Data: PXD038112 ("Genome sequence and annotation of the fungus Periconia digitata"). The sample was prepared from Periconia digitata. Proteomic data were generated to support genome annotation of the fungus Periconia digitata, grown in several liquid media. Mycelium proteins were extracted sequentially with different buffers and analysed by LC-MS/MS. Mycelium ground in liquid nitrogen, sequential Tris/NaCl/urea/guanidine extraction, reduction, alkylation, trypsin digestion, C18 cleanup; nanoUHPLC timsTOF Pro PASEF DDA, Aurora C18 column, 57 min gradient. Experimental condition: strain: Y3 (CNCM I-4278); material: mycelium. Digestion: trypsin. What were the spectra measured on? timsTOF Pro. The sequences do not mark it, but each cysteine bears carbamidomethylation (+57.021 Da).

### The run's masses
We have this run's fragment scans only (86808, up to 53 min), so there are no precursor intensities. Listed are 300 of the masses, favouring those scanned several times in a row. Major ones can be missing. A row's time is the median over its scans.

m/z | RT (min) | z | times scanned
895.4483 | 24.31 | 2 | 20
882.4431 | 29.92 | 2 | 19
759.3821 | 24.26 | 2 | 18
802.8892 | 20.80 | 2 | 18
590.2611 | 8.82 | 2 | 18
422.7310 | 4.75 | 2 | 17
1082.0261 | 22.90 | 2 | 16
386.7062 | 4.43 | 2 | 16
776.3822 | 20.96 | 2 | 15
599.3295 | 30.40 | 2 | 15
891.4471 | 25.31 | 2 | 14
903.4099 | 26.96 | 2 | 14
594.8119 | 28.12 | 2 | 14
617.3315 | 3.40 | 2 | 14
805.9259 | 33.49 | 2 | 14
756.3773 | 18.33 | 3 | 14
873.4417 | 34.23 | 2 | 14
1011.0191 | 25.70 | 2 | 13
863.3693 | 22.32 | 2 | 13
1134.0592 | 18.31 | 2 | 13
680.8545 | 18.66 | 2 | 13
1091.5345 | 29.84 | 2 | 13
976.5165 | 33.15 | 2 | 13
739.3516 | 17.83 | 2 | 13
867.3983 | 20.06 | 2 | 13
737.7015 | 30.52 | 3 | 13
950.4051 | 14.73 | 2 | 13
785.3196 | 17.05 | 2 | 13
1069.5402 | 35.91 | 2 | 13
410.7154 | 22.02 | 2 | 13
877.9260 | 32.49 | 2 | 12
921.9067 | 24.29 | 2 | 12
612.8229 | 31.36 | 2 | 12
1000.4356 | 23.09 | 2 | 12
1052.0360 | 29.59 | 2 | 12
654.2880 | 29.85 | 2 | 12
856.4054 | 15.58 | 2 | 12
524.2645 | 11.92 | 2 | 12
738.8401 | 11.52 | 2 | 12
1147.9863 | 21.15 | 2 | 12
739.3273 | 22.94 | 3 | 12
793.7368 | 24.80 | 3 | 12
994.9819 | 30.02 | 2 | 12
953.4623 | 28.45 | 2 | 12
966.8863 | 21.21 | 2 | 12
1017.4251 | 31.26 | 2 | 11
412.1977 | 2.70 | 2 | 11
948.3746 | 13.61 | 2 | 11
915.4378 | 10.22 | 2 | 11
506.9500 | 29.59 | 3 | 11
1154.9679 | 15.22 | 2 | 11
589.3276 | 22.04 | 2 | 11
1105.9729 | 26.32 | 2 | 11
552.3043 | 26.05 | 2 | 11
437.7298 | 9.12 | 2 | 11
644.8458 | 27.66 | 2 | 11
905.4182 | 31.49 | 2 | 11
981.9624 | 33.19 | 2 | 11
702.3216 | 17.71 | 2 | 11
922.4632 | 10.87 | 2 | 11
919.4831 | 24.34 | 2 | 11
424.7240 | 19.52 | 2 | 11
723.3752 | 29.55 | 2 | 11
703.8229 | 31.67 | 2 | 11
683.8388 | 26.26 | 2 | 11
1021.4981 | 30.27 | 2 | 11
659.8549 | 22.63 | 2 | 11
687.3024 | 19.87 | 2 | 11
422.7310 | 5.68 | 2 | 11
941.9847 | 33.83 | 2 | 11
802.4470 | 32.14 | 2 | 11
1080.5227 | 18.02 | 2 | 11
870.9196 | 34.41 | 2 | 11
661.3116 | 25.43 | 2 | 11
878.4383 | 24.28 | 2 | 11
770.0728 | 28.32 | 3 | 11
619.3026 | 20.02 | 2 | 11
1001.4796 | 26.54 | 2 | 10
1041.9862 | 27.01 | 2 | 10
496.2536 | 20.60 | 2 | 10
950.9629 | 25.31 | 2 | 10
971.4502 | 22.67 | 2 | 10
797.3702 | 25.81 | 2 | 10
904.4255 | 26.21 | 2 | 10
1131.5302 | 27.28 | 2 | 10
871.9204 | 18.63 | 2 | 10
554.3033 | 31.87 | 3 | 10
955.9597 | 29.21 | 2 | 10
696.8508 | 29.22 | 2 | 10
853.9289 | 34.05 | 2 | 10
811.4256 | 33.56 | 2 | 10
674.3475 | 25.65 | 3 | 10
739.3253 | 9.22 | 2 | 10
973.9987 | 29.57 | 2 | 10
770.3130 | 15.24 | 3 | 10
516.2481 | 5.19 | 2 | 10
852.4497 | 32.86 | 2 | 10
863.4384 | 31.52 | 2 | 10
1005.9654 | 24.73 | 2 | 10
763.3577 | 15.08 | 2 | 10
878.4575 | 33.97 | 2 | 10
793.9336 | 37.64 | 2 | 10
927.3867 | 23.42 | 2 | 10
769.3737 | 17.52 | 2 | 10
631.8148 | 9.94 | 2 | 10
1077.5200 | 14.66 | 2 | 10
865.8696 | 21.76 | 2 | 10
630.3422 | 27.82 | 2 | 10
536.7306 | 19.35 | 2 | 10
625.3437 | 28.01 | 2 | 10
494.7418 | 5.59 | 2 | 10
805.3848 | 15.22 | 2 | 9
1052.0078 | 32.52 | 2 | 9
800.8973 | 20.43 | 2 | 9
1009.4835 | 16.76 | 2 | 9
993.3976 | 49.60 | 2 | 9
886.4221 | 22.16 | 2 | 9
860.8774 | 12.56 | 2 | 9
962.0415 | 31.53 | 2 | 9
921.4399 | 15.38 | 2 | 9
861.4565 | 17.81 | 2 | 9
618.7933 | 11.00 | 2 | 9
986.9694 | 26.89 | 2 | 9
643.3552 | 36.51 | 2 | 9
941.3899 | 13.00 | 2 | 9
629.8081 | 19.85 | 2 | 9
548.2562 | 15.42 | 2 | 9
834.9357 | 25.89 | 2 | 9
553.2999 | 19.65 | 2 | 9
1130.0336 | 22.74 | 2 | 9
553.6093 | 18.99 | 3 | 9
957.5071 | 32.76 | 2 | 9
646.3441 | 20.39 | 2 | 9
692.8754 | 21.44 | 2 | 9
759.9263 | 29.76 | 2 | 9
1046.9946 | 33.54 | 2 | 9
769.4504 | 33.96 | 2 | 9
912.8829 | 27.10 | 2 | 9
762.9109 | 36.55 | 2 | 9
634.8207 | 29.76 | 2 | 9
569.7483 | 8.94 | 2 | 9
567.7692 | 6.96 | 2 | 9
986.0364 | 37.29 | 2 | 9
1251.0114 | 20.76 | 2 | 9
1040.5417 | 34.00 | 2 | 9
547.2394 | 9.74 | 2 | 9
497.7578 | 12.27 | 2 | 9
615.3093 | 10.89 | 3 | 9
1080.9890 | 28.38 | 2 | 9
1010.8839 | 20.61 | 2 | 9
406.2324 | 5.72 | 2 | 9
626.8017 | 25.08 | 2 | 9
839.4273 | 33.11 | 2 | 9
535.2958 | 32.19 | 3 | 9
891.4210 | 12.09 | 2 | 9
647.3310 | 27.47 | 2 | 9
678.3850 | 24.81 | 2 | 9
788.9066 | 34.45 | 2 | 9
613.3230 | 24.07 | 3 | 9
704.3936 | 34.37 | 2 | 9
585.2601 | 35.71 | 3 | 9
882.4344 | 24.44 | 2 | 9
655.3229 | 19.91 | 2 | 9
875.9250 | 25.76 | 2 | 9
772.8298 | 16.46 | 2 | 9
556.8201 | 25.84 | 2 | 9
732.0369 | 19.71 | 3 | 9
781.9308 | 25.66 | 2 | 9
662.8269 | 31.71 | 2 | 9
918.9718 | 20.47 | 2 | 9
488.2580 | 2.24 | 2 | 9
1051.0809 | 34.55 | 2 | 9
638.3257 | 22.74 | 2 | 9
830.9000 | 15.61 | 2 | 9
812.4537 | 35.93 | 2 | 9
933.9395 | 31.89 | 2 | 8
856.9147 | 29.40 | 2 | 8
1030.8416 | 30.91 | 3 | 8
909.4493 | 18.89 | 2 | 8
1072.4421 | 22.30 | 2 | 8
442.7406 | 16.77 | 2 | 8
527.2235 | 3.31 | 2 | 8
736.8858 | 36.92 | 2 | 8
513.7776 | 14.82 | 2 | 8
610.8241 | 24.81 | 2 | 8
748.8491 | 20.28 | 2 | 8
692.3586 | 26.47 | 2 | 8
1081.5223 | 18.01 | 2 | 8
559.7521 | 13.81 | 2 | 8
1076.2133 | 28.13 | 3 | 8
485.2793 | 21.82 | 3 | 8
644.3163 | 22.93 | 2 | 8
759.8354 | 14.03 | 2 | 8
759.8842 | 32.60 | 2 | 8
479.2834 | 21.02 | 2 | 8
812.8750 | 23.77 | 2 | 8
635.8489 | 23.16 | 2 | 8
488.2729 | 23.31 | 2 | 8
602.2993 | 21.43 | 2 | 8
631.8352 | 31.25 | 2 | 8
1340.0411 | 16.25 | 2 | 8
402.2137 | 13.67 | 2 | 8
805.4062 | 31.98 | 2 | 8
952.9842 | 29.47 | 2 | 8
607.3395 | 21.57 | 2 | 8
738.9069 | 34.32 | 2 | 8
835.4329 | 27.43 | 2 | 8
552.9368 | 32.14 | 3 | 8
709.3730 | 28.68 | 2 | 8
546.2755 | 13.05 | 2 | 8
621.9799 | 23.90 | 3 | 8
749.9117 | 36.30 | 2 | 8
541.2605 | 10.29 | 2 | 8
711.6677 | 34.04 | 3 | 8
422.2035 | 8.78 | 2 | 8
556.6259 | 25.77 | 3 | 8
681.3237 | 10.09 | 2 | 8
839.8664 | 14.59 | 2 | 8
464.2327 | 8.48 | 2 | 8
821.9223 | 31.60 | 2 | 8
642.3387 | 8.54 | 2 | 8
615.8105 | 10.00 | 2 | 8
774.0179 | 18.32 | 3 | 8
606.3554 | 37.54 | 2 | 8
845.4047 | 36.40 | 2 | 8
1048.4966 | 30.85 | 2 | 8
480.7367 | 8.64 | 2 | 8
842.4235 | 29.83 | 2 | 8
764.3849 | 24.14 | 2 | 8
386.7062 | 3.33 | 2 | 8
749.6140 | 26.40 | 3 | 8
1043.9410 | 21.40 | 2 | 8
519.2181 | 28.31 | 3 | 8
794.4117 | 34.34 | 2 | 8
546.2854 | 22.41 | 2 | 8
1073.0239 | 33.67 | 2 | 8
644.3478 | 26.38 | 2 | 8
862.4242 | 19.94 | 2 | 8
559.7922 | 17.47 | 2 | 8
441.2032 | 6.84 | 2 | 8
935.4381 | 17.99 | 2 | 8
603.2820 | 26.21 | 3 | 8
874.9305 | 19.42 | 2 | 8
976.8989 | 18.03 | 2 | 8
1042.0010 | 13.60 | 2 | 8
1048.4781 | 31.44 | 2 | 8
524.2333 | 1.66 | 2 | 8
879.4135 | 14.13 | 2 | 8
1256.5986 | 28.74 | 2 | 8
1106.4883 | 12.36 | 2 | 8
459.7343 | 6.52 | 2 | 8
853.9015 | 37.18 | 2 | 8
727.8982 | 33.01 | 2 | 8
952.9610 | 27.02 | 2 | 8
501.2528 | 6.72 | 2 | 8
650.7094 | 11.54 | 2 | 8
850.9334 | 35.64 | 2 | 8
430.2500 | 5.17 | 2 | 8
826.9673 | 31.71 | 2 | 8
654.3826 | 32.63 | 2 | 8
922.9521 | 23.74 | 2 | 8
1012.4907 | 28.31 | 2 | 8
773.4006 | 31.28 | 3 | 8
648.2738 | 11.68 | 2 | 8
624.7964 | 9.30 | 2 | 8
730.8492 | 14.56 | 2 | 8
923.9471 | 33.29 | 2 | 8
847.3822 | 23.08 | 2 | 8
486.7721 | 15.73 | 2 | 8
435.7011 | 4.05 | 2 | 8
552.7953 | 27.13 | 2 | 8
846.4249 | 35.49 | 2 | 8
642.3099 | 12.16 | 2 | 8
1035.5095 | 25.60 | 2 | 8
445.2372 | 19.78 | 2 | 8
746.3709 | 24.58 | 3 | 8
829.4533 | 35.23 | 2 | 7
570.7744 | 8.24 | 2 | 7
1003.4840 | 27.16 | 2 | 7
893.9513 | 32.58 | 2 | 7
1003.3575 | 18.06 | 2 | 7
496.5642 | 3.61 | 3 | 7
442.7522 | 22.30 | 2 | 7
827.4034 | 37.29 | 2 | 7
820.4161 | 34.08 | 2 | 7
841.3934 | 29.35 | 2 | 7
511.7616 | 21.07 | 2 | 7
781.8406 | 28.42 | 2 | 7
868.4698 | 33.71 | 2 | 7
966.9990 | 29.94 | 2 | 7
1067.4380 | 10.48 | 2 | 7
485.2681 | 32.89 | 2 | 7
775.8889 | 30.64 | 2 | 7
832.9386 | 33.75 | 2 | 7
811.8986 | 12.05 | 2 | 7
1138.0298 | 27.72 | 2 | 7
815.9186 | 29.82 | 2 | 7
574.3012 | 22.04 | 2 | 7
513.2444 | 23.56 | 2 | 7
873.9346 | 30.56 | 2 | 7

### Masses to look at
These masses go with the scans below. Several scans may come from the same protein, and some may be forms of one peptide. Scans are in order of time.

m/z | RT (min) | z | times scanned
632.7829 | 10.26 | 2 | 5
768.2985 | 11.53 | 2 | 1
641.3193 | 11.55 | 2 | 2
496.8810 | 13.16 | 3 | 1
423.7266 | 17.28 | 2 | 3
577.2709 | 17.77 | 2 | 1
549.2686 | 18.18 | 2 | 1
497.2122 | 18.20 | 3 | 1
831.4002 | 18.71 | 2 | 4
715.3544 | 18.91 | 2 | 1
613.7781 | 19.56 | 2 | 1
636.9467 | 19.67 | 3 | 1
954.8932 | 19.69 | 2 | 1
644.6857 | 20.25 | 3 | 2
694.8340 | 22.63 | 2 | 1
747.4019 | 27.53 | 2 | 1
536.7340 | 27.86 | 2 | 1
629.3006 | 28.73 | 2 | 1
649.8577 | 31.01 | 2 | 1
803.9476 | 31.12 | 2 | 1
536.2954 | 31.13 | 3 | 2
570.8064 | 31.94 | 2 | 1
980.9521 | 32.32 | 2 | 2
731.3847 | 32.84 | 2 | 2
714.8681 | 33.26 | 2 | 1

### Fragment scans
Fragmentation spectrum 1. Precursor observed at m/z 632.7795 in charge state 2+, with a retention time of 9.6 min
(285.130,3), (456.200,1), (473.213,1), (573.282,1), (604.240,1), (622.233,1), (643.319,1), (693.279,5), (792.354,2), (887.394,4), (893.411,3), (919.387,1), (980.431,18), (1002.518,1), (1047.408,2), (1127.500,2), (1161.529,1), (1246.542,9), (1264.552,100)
Peak labels: y6 at 693.279 | y7 at 792.354 | y8 at 893.411 | y9 at 980.431 | y10 at 1127.500 | b2 at 285.130 | b4 at 473.213 | b6 at 643.319 | b8 at 887.394 | b9 at 1047.408 | y5-H2O at 604.240 | p at 1264.552
Top hit: HFSTVAEDCAK
Conf.: firm, 99%

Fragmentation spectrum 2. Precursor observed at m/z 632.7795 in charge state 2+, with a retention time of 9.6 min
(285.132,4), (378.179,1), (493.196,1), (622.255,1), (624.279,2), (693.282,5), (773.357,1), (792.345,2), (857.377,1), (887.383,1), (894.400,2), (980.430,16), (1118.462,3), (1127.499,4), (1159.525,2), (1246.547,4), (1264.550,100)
The same precursor as scan 1 and at about the same time. The peaks in common include scan 1's b2, b8, y6, y7, y9 and y10.
Peak labels: y3 at 378.179 | y5 at 622.255 | y6 at 693.282 | y7 at 792.345 | y9 at 980.430 | y10 at 1127.499 | b2 at 285.132 | b8 at 887.383 | b10 at 1118.462 | p at 1264.550
Top hit: HFSTVAEDCAK
Conf.: firm, 99%

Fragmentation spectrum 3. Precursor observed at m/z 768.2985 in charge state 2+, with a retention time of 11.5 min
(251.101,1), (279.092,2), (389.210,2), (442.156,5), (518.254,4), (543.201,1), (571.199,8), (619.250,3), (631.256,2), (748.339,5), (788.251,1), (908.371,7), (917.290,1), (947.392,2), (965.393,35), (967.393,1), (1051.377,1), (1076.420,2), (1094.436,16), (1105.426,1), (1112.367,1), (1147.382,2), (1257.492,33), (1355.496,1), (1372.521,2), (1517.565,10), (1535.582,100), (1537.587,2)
Peak labels: y4 at 389.210 | y5 at 518.254 | y7 at 748.339 | y8 at 908.371 | y9 at 965.393 | y10 at 1094.436 | y11 at 1257.492 | y12 at 1372.521 | b2 at 279.092 | b3 at 442.156 | b4 at 571.199 | b6 at 788.251 | b7 at 917.290 | b9 at 1147.382 | y9-H2O at 947.392 | y10-H2O at 1076.420 | y12-NH3 at 1355.496 | a2 at 251.101 | a4 at 543.201 | p at 1535.582
Top hit: YDYEGCETEGANK
Conf.: firm, 99%

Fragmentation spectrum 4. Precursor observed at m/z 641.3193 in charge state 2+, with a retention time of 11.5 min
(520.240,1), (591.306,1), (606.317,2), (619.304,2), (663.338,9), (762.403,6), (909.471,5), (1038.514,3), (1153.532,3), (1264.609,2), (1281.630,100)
Peak labels: y6 at 606.317 | y7 at 663.338 | y8 at 762.403 | y9 at 909.471 | y10 at 1038.514 | y11 at 1153.532 | b4 at 520.240 | b5 at 619.304 | a5 at 591.306 | p at 1281.630
Top hit: KDEFVGSTVSGR
Conf.: firm, 99%

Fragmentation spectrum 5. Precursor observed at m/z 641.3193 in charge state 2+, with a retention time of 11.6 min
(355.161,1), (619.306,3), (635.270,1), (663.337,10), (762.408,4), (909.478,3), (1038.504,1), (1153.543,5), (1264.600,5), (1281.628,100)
The same precursor as scan 4 and at about the same time. Recurring here: that scan's b5, y7, y8, y9, y10 and y11.
Peak labels: y7 at 663.337 | y8 at 762.408 | y9 at 909.478 | y10 at 1038.504 | y11 at 1153.543 | b5 at 619.306 | b3-H2O at 355.161
Top hit: KDEFVGSTVSGR
Conf.: good, 90%

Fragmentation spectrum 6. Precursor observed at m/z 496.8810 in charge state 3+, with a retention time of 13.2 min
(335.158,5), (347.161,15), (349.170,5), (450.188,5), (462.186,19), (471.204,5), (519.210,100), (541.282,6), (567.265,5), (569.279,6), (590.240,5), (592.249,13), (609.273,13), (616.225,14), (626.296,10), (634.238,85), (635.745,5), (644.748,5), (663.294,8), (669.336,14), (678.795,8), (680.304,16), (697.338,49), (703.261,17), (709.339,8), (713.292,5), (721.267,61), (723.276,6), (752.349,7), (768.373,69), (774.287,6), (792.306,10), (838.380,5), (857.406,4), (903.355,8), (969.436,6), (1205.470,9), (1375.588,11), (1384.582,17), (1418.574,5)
Peak labels: y3 at 347.161 | y4 at 462.186 | y5 at 519.210 | y6 at 634.238 | y7 at 721.267 | y8 at 792.306 | b5 at 569.279 | b6 at 626.296 | b7 at 697.338 | b7^2+ at 349.170 | b8 at 768.373 | y6-H2O at 616.225 | y7-H2O at 703.261 | y8-H2O at 774.287 | y14-H2O^2+ at 678.795 | b6-NH3 at 609.273 | b7-NH3 at 680.304 | b9-NH3 at 838.380 | a5 at 541.282 | a7 at 669.336
Top hit: NGIHFGAASDGDGDR
Conf.: firm, 99%

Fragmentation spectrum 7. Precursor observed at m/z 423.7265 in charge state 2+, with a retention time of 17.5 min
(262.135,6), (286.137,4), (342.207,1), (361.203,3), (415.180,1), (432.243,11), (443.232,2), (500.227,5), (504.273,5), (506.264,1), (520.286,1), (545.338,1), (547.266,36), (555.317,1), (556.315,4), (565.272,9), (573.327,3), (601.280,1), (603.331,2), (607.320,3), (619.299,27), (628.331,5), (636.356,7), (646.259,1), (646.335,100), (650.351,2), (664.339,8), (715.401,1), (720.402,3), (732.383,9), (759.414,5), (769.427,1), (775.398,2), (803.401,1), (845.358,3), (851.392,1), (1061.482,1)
Peak labels: y2 at 262.135 | y3 at 361.203 | y4 at 432.243 | y5 at 547.266 | y6 at 646.335 | y7 at 759.414 | y6-H2O at 628.331 | internal VDA at 286.137
Top hit: SLVDAVDK
Conf.: firm, 99%

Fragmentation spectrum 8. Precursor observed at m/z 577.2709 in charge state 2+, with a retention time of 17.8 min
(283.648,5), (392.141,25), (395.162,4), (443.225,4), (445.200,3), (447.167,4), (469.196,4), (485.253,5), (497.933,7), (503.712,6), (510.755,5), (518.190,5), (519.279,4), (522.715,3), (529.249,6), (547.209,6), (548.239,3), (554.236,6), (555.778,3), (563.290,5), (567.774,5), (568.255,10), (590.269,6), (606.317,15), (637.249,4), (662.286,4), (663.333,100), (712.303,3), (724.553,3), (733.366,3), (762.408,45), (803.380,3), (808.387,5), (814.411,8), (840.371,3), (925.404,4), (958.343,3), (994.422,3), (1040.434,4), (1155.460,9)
Relative to scan 4, the neutral mass is about 128.10 Da lighter. Shared peaks include scan 4's y6, y7 and y8. Shifted by that mass: that scan's b4 to 392.141 (b3 here).
Peak labels: y5 at 519.279 | y6 at 606.317 | y7 at 663.333 | y8 at 762.408 | b3 at 392.141 | b5 at 548.239 | y10-H2O^2+ at 510.755
Top hit: DEFVGSTVSGR
Conf.: good, 90%

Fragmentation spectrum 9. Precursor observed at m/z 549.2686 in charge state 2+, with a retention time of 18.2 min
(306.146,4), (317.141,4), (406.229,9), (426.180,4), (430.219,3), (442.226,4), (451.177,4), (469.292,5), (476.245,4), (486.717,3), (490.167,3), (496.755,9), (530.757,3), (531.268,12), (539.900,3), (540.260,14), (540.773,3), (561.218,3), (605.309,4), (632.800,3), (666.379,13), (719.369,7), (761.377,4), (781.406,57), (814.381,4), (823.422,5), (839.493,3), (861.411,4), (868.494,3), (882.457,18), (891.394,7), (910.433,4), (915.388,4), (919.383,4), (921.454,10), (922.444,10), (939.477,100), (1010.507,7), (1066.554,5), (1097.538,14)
Peak labels: y4 at 406.229 | y6 at 666.379 | y7 at 781.406 | y8 at 882.457 | y9 at 939.477 | y10 at 1010.507 | b4 at 317.141 | y9-H2O at 921.454 | y9-NH3 at 922.444 | y10-H2O^2+ at 496.755 | p at 1097.538
Top hit: SAGTDFISATK
Conf.: firm, 99%

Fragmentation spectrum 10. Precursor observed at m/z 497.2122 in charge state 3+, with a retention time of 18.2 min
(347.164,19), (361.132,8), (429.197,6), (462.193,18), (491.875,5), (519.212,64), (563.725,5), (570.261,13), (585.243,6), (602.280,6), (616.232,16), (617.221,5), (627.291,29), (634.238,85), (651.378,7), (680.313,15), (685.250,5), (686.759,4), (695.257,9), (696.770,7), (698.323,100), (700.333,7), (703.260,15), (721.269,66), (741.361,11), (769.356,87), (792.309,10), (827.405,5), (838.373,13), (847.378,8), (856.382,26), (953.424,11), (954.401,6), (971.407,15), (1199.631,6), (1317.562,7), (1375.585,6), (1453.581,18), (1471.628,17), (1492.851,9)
Against scan 6, the neutral mass is about 0.99 Da heavier. The peaks in common include that scan's y3, y4, y5, y6, y7 and y8. Moved by the same mass: that scan's b5 to 570.261, b6 to 627.291, b7 to 698.323, b8 to 769.356.
Peak labels: y3 at 347.164 | y4 at 462.193 | y5 at 519.212 | y6 at 634.238 | y7 at 721.269 | y7^2+ at 361.132 | y8 at 792.309 | y13 at 1317.562 | b5 at 570.261 | b6 at 627.291 | b7 at 698.323 | b8 at 769.356 | b9 at 856.382 | b10 at 971.407 | y6-H2O at 616.232 | y6-NH3 at 617.221 | y7-H2O at 703.260 | b7-H2O at 680.313 | b9-H2O at 838.373 | b10-H2O at 953.424 | b10-NH3 at 954.401 | b12-NH3^2+ at 563.725 | a8 at 741.361
Top hit: N(+0.98)GIHFGAASDGDGDR
Conf.: firm, 98%

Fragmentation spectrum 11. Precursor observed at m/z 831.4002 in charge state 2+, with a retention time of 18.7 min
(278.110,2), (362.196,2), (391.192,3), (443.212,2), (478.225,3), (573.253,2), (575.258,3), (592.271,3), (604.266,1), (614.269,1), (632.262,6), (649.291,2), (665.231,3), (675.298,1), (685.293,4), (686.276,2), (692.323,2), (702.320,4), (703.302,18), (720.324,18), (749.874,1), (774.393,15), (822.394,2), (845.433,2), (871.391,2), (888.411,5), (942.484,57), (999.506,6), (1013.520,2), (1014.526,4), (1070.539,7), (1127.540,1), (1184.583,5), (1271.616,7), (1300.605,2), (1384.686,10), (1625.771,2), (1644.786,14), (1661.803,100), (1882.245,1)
Peak labels: y3 at 362.196 | y7 at 774.393 | y8 at 845.433 | y9 at 942.484 | y10 at 1013.520 | y11 at 1070.539 | y12 at 1184.583 | y13 at 1271.616 | y14 at 1384.686 | y15^2+ at 749.874 | b2 at 278.110 | b3 at 391.192 | b4 at 478.225 | b5 at 592.271 | b6 at 649.291 | b7 at 720.324 | b9 at 888.411 | b13 at 1300.605 | b6-NH3 at 632.262 | b7-H2O at 702.320 | b7-NH3 at 703.302 | b9-NH3 at 871.391 | p-H2O^2+ at 822.394 | p at 1661.803
Top hit: YNLSNGAPAPESVTNK
Conf.: firm, 99%

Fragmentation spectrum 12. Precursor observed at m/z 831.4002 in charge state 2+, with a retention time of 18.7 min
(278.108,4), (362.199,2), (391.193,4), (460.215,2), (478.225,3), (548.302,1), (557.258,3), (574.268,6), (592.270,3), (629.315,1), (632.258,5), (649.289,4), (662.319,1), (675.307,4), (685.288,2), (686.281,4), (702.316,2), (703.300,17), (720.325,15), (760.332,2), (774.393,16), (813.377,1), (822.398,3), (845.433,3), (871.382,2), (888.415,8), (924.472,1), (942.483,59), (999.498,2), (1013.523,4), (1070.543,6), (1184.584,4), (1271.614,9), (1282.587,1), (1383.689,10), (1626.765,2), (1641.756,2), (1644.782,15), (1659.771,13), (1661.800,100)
The same precursor as scan 11 and at about the same time. The peaks in common include scan 11's y3, y7, y8, y9, y10, y11, y12 and y13.
Peak labels: y3 at 362.199 | y5 at 548.302 | y7 at 774.393 | y8 at 845.433 | y9 at 942.483 | y10 at 1013.523 | y11 at 1070.543 | y12 at 1184.584 | y13 at 1271.614 | b2 at 278.108 | b3 at 391.193 | b4 at 478.225 | b5 at 592.270 | b6 at 649.289 | b7 at 720.325 | b9 at 888.415 | y9-H2O at 924.472 | b4-H2O at 460.215 | b5-H2O at 574.268 | b6-NH3 at 632.258 | b7-H2O at 702.316 | b7-NH3 at 703.300 | b9-NH3 at 871.382 | b13-H2O at 1282.587 | p-H2O^2+ at 822.398 | p at 1661.800
Top hit: YNLSNGAPAPESVTNK
Conf.: firm, 99%

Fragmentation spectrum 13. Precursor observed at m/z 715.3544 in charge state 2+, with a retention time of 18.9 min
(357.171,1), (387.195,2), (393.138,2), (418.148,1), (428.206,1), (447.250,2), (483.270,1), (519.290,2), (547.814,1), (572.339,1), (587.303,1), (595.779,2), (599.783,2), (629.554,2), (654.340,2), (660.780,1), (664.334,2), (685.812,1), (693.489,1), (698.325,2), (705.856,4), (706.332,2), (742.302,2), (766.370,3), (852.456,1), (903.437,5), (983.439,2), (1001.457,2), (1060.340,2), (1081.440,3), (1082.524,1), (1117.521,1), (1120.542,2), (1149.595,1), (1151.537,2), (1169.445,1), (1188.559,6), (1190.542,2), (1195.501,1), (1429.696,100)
Peak labels: y4 at 447.250 | y7 at 766.370 | y8 at 903.437 | y10 at 1117.521 | y11 at 1188.559 | b4 at 428.206 | b6 at 664.334 | b9 at 983.439 | b10 at 1082.524 | p at 1429.696
Top hit: LQADVHGFDVNSK
Conf.: good, 90%

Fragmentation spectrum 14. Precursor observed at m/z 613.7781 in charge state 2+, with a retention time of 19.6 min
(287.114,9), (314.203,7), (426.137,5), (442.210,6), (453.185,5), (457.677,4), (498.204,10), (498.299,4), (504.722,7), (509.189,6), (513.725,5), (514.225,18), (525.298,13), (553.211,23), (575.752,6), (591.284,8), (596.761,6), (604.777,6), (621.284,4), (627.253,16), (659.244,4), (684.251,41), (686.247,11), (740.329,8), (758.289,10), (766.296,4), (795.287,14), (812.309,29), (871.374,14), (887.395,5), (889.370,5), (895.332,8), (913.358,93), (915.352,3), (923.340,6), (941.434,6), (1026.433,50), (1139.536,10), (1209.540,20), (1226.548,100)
Peak labels: y2 at 287.114 | y4 at 553.211 | y5 at 684.251 | y6 at 812.309 | y7 at 913.358 | y8 at 1026.433 | y8^2+ at 513.725 | y9 at 1139.536 | b3 at 314.203 | y6-NH3 at 795.287 | y7-H2O at 895.332 | y8-H2O^2+ at 504.722 | b5-H2O at 525.298 | p-H2O^2+ at 604.777 | p at 1226.548 | internal TQMH at 498.204
Top hit: SLLTQMHEMH
Conf.: firm, 99%

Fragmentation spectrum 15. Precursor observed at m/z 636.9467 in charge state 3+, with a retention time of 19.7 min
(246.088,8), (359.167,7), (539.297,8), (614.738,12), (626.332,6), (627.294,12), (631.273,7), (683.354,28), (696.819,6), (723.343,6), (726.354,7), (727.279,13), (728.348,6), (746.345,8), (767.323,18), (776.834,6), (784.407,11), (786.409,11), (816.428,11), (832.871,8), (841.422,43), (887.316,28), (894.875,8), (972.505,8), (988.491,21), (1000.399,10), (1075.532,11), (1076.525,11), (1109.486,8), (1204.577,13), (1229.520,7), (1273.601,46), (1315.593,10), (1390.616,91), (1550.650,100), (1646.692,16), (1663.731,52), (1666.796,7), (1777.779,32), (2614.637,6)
Peak labels: y4 at 539.297 | y5 at 626.332 | y6 at 683.354 | y7 at 784.407 | y8 at 841.422 | y9 at 988.491 | y10 at 1075.532 | y11 at 1204.577 | y13 at 1390.616 | y14 at 1550.650 | y15 at 1663.731 | y16 at 1777.779 | b2 at 246.088 | b3 at 359.167 | y12-H2O at 1315.593 | y14-NH3^2+ at 767.323 | y15-NH3 at 1646.692 | p-NH3^3+ at 631.273
Top hit: MNICGEESFGTGSNHIR
Conf.: firm, 99%

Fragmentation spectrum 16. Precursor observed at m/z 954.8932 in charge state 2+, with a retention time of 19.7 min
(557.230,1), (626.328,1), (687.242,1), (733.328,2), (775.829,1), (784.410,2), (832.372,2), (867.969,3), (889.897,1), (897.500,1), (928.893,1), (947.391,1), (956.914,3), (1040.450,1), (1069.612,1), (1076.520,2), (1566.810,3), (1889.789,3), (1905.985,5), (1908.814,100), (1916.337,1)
Peak labels: y5 at 626.328 | y7 at 784.410 | y14^2+ at 775.829 | y15^2+ at 832.372
Top hit: MNICGEESFGTGSNHIR
Conf.: good, 90%

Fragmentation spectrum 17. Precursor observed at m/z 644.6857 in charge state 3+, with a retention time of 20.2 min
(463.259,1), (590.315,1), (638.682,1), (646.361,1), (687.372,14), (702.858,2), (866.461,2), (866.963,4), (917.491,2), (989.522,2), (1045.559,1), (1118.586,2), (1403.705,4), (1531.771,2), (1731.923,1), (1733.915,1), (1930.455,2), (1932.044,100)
Peak labels: y6 at 590.315 | y7 at 687.372 | y13 at 1403.705 | y16 at 1731.923 | y16^2+ at 866.461 | b9 at 989.522 | y9-H2O^2+ at 463.259 | p-H2O^3+ at 638.682 | p at 1932.044
Top hit: TVSLKPFTDQKPGTSGLR
Conf.: good, 90%

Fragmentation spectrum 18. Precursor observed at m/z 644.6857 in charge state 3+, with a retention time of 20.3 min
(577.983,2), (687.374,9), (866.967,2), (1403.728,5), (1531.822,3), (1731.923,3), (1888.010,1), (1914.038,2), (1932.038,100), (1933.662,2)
Same precursor as scan 17 and at about the same time. Recurring here: scan 17's y7, y13 and y16.
Peak labels: y7 at 687.374 | y13 at 1403.728 | y14 at 1531.822 | y16 at 1731.923 | y16^3+ at 577.983
Top hit: TVSLKPFTDQKPGTSGLR
Conf.: tentative, 60%

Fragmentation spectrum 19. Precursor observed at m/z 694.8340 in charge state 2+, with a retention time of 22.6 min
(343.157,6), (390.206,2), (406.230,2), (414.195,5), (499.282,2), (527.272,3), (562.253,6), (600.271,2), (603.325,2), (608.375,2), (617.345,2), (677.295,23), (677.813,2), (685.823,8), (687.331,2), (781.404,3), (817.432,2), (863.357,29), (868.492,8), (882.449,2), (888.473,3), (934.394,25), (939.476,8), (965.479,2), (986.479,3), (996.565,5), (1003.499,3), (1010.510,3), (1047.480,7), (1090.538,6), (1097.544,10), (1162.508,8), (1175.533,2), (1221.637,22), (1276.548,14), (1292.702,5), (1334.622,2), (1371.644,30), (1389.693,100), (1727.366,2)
Relative to scan 9, this peptide measures about 291.13 Da heavier. The peaks in common include scan 9's y4, y7, y8, y9 and y10.
Peak labels: y4 at 406.230 | y7 at 781.404 | y8 at 882.449 | y9 at 939.476 | y10 at 1010.510 | y11 at 1097.544 | p-H2O^2+ at 685.823
Top hit: QYSAGTDFISATK
Conf.: good, 90%

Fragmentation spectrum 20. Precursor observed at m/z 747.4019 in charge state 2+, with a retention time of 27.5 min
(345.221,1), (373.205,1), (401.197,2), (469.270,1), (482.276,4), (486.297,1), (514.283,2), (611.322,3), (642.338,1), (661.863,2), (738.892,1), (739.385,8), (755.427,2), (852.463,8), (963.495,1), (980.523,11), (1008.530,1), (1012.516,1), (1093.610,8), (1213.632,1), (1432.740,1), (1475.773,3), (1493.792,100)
Peak labels: y3 at 345.221 | y4 at 482.276 | y5 at 611.322 | y6 at 739.385 | y7 at 852.463 | y8 at 980.523 | y9 at 1093.610 | b4 at 401.197 | b5 at 514.283 | b6 at 642.338 | b7 at 755.427 | b9 at 1012.516 | y8-NH3 at 963.495 | a4 at 373.205 | p-NH3^2+ at 738.892 | p at 1493.792
Top hit: ATDLLQLQEHIGR
Conf.: firm, 99%

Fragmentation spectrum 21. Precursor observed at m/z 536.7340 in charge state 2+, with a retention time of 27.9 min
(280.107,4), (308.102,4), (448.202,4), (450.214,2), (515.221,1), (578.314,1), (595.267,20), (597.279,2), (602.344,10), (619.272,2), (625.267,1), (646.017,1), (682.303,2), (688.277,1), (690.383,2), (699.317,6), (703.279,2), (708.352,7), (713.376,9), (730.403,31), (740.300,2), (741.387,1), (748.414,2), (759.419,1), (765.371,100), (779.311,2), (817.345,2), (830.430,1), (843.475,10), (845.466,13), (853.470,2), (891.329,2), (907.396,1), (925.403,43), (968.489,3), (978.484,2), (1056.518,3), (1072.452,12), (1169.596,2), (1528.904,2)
Peak labels: y4 at 448.202 | y5 at 595.267 | y6 at 708.352 | y7 at 765.371 | y8 at 925.403 | b2 at 308.102 | b5 at 625.267 | b6 at 740.300 | y8-H2O at 907.396 | a2 at 280.107 | a5 at 597.279
Top hit: FCGLFDADK
Conf.: firm, 99%

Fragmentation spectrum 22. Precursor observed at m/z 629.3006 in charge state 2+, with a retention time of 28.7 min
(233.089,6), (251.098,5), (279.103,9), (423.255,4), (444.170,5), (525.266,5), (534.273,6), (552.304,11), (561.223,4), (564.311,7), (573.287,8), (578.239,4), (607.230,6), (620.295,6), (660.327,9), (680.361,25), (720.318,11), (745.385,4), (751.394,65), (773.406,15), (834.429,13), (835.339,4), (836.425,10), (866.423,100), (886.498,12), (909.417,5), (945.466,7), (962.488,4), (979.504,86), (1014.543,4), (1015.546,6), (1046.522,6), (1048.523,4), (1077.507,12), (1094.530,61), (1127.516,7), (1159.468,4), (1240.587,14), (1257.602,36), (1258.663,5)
Peak labels: y3 at 423.255 | y4 at 552.304 | y5 at 680.361 | y6 at 751.394 | y7 at 866.423 | y8 at 979.504 | y9 at 1094.530 | b2 at 279.103 | b5 at 578.239 | b7 at 835.339 | y8-NH3 at 962.488 | y9-NH3 at 1077.507 | a2 at 251.098 | p-H2O^2+ at 620.295 | internal DAQE at 444.170
Top hit: YDLDAQEYLK
Conf.: firm, 99%

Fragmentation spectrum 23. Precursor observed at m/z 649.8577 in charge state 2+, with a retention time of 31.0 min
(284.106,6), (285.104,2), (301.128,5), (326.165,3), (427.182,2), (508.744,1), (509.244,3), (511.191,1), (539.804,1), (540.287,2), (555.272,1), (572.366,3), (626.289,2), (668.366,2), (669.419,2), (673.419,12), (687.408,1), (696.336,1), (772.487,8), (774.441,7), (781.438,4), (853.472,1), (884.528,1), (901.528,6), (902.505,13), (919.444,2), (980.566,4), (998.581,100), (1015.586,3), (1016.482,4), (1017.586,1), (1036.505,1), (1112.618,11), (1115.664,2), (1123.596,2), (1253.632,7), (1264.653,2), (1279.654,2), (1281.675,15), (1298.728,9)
Peak labels: y6 at 673.419 | y7 at 772.487 | y8 at 901.528 | y9 at 998.581 | y10 at 1112.618 | b2 at 301.128 | b5 at 626.289 | y9-H2O at 980.566 | internal PEVTQ at 555.272
Top hit: WNPEVTQLIAK
Conf.: firm, 99%

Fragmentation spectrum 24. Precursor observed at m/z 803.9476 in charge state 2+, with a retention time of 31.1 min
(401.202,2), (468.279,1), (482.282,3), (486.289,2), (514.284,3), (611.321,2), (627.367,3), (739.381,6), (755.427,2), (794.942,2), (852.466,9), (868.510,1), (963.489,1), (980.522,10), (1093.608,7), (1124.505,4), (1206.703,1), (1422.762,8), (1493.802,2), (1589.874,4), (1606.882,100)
Compared with scan 20, this peptide measures about 113.09 Da heavier. Recurring here: scan 20's y4, y5, y6, y7, y8 and y9. Shifted by that mass: that scan's b4 to 514.284 (b5 here), b5 to 627.367 (b6 here), b6 to 755.427 (b7 here), b7 to 868.510 (b8 here).
Peak labels: y4 at 482.282 | y5 at 611.321 | y6 at 739.381 | y7 at 852.466 | y8 at 980.522 | y9 at 1093.608 | y12 at 1422.762 | y13 at 1493.802 | b4 at 401.202 | b5 at 514.284 | b6 at 627.367 | b7 at 755.427 | b8 at 868.510 | y8-NH3 at 963.489 | a5 at 486.289 | p-H2O^2+ at 794.942 | p at 1606.882
Top hit: LATDLLQLQEHIGR
Conf.: firm, 99%

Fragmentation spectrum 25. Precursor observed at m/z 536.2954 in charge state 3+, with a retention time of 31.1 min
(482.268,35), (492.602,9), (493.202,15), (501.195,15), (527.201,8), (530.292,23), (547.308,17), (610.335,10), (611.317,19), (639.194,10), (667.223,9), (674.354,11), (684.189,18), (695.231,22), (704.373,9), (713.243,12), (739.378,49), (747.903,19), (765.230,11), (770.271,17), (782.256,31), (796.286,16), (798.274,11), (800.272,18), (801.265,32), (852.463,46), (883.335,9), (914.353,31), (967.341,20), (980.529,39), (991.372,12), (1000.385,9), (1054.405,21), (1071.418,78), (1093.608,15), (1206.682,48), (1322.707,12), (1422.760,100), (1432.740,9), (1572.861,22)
Same neutral mass as scan 24, at another charge and at about the same time. Shared peaks include scan 24's y5, y6, y7, y8, y9 and y12.
Peak labels: y5 at 611.317 | y6 at 739.378 | y7 at 852.463 | y8 at 980.529 | y9 at 1093.608 | y9^2+ at 547.308 | y10 at 1206.682 | y12 at 1422.760 | p-H2O^3+ at 530.292
Top hit: LATDLLQLQEHIGR
Conf.: firm, 99%

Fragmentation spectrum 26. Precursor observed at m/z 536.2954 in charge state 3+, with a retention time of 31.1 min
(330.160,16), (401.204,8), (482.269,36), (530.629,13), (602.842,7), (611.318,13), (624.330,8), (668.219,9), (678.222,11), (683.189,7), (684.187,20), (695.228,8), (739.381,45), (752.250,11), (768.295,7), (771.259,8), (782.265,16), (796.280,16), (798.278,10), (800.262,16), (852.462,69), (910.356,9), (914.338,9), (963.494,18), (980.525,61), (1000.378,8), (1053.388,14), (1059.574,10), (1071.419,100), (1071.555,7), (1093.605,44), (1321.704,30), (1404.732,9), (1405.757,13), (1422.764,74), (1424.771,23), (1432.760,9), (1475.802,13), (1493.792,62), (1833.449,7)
Same precursor as scan 25 and at about the same time. Recurring here: that scan's y5, y6, y7, y8, y9 and y12.
Peak labels: y5 at 611.318 | y6 at 739.381 | y7 at 852.462 | y8 at 980.525 | y9 at 1093.605 | y11 at 1321.704 | y12 at 1422.764 | y13 at 1493.792 | b4 at 401.204 | b13 at 1432.760 | y8-NH3 at 963.494 | y12-H2O at 1404.732 | y12-NH3 at 1405.757 | y13-H2O at 1475.802 | p-NH3^3+ at 530.629
Top hit: LATDLLQLQEHIGR
Conf.: firm, 99%

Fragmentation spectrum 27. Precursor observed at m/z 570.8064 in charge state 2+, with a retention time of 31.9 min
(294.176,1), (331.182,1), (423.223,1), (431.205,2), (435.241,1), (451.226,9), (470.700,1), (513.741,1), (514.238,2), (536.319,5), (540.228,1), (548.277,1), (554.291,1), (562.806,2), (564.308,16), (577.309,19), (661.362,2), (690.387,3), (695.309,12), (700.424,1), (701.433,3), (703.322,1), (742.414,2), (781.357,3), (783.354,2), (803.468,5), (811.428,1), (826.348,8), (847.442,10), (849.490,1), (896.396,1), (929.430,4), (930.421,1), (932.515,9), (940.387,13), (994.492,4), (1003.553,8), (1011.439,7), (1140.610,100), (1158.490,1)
Peak labels: y2 at 294.176 | y4 at 577.309 | y5 at 690.387 | y6 at 803.468 | y7 at 932.515 | y8 at 1003.553 | b4 at 451.226 | b5 at 564.308 | b6 at 661.362 | b6^2+ at 331.182 | b7 at 847.442 | b8 at 994.492 | p at 1140.610 | internal PWF at 431.205
Top hit: HAELIPWFK
Conf.: firm, 99%

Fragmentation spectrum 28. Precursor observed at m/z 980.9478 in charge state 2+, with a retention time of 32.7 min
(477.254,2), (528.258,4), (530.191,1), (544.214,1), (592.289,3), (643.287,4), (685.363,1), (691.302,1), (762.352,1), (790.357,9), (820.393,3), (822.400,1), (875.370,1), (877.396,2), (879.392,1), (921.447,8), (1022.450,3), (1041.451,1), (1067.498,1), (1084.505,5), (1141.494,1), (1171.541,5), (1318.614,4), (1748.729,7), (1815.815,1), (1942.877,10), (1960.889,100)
Peak labels: y5 at 477.254 | y6 at 592.289 | y8 at 820.393 | y9 at 921.447 | y10 at 1084.505 | y11 at 1171.541 | y12 at 1318.614 | y16 at 1748.729 | b5 at 528.258 | b6 at 643.287 | b7 at 790.357 | b8 at 877.396 | b10 at 1141.494 | y10-NH3 at 1067.498 | b9-H2O at 1022.450 | p at 1960.889
Top hit: VLEADDFSYTDLDGSVSK
Conf.: good, 90%

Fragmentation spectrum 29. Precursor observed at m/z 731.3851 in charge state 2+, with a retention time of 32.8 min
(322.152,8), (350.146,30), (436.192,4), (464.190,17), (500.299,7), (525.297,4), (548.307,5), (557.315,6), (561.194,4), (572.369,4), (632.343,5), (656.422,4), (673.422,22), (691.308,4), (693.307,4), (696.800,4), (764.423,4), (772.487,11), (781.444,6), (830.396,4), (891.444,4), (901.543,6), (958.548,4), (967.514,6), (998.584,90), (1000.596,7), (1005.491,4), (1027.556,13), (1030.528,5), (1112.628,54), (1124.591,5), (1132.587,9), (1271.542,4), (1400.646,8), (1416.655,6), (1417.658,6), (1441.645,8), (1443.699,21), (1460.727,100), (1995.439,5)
Against scan 23, the neutral mass is about 163.05 Da heavier. The peaks in common include scan 23's y6, y7, y8, y9 and y10. Shifted by that mass: scan 23's b2 to 464.190 (b3 here).
Peak labels: y5 at 572.369 | y6 at 673.422 | y7 at 772.487 | y8 at 901.543 | y9 at 998.584 | y10 at 1112.628 | b2 at 350.146 | b3 at 464.190 | y10-NH3^2+ at 548.307 | a2 at 322.152 | a3 at 436.192
Top hit: YWNPEVTQLIAK
Conf.: firm, 99%

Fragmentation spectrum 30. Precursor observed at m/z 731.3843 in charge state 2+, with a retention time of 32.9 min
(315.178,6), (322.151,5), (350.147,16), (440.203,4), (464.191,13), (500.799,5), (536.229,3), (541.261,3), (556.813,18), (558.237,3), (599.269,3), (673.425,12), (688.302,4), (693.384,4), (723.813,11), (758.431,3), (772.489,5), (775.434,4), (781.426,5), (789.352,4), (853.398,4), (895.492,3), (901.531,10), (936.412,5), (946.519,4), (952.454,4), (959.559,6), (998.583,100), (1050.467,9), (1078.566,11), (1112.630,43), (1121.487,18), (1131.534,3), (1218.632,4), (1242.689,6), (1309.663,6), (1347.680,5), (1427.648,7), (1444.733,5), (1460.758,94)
Same precursor as scan 29 and at about the same time. Recurring here: scan 29's b2, b3, y6, y7, y8, y9 and y10.
Peak labels: y6 at 673.425 | y7 at 772.489 | y8 at 901.531 | y9 at 998.583 | y10 at 1112.630 | y10^2+ at 556.813 | b2 at 350.147 | b3 at 464.191 | b6 at 789.352 | b9 at 1131.534 | a2 at 322.151
Top hit: YWNPEVTQLIAK
Conf.: firm, 99%

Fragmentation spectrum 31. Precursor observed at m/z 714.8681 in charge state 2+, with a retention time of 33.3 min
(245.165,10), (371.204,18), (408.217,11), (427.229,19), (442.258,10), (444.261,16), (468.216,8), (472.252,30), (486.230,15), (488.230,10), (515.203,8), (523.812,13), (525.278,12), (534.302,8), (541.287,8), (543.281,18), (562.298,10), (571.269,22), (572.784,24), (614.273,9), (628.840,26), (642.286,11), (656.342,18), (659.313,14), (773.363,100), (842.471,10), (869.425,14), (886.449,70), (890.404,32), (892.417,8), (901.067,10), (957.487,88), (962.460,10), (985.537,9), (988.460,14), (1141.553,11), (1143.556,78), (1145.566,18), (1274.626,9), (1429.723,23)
Peak labels: y4 at 488.230 | y7 at 773.363 | y8 at 886.449 | y9 at 957.487 | y10 at 1143.556 | y11^2+ at 628.840 | b4 at 472.252 | b5 at 543.281 | y8-NH3 at 869.425 | b5-H2O at 525.278 | a4 at 444.261 | internal AIW at 371.204 | internal WAID at 486.230
Top hit: TAIWAIDVAEDPK
Conf.: firm, 99%

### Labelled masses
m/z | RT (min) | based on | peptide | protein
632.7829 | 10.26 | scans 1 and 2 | HFSTVAEDCAK | Methyltransferase domain-containing protein (A0A9W4U9A0)
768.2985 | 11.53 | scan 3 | YDYEGCETEGANK | Phosphoglucomutase (A0A9W4XQD5)
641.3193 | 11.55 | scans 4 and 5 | KDEFVGSTVSGR | Phosphoglucomutase (A0A9W4XQD5)
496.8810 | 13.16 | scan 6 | NGIHFGAASDGDGDR | Phosphoglucomutase (A0A9W4XQD5)
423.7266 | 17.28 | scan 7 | SLVDAVDK | Phosphoglucomutase (A0A9W4XQD5)
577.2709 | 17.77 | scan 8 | DEFVGSTVSGR | Phosphoglucomutase (A0A9W4XQD5)
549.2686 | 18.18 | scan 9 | SAGTDFISATK | Methyltransferase domain-containing protein (A0A9W4U9A0)
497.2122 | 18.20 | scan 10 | N(+0.98)GIHFGAASDGDGDR | Phosphoglucomutase (A0A9W4XQD5)
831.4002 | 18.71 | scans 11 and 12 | YNLSNGAPAPESVTNK | Phosphoglucomutase (A0A9W4XQD5)
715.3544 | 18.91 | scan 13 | LQADVHGFDVNSK | Methyltransferase domain-containing protein (A0A9W4U9A0)
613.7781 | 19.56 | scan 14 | SLLTQMHEMH | Methyltransferase domain-containing protein (A0A9W4U9A0)
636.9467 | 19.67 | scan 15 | MNICGEESFGTGSNHIR | Phosphoglucomutase (A0A9W4XQD5)
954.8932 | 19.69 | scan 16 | MNICGEESFGTGSNHIR | Phosphoglucomutase (A0A9W4XQD5)
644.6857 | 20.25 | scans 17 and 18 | TVSLKPFTDQKPGTSGLR | Phosphoglucomutase (A0A9W4XQD5)
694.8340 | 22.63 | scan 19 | QYSAGTDFISATK | Methyltransferase domain-containing protein (A0A9W4U9A0)
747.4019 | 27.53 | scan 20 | ATDLLQLQEHIGR | Phosphoglucomutase (A0A9W4XQD5)
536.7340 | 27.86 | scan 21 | FCGLFDADK | Phosphoglucomutase (A0A9W4XQD5)
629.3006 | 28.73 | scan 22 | YDLDAQEYLK | Phosphoglucomutase (A0A9W4XQD5)
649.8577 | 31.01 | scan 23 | WNPEVTQLIAK | Phosphoglucomutase (A0A9W4XQD5)
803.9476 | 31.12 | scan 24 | LATDLLQLQEHIGR | Phosphoglucomutase (A0A9W4XQD5)
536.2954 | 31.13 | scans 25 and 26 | LATDLLQLQEHIGR | Phosphoglucomutase (A0A9W4XQD5)
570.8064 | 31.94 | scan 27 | HAELIPWFK | Phosphoglucomutase (A0A9W4XQD5)
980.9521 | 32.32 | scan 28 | VLEADDFSYTDLDGSVSK | Phosphoglucomutase (A0A9W4XQD5)
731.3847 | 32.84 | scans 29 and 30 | YWNPEVTQLIAK | Phosphoglucomutase (A0A9W4XQD5)
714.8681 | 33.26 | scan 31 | TAIWAIDVAEDPK | Methyltransferase domain-containing protein (A0A9W4U9A0)

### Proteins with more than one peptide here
- Scans 1, 2, 9, 13, 14, 19 and 31: 6 peptides of Methyltransferase domain-containing protein (PDIGIT_LOCUS4448, A0A9W4U9A0). These scans cover residues 6-18, 55-80, 212-221 and 243-253 of its 270 residues.
- Scans 3, 4, 5, 6, 7, 8, 10, 11, 12, 15, 16, 17, 20, 21, 22, 23, 24, 25, 26, 27, 28, 29 and 30: 16 peptides of Phosphoglucomutase (PDIGIT_LOCUS13590, A0A9W4XQD5). These scans cover residues 48-65, 105-116, 171-186, 304-326, 348-356, 394-419, 466-478, 491-502, 504-521, 563-572 and 577-590 of its 597 residues. Scan 18 may belong here too.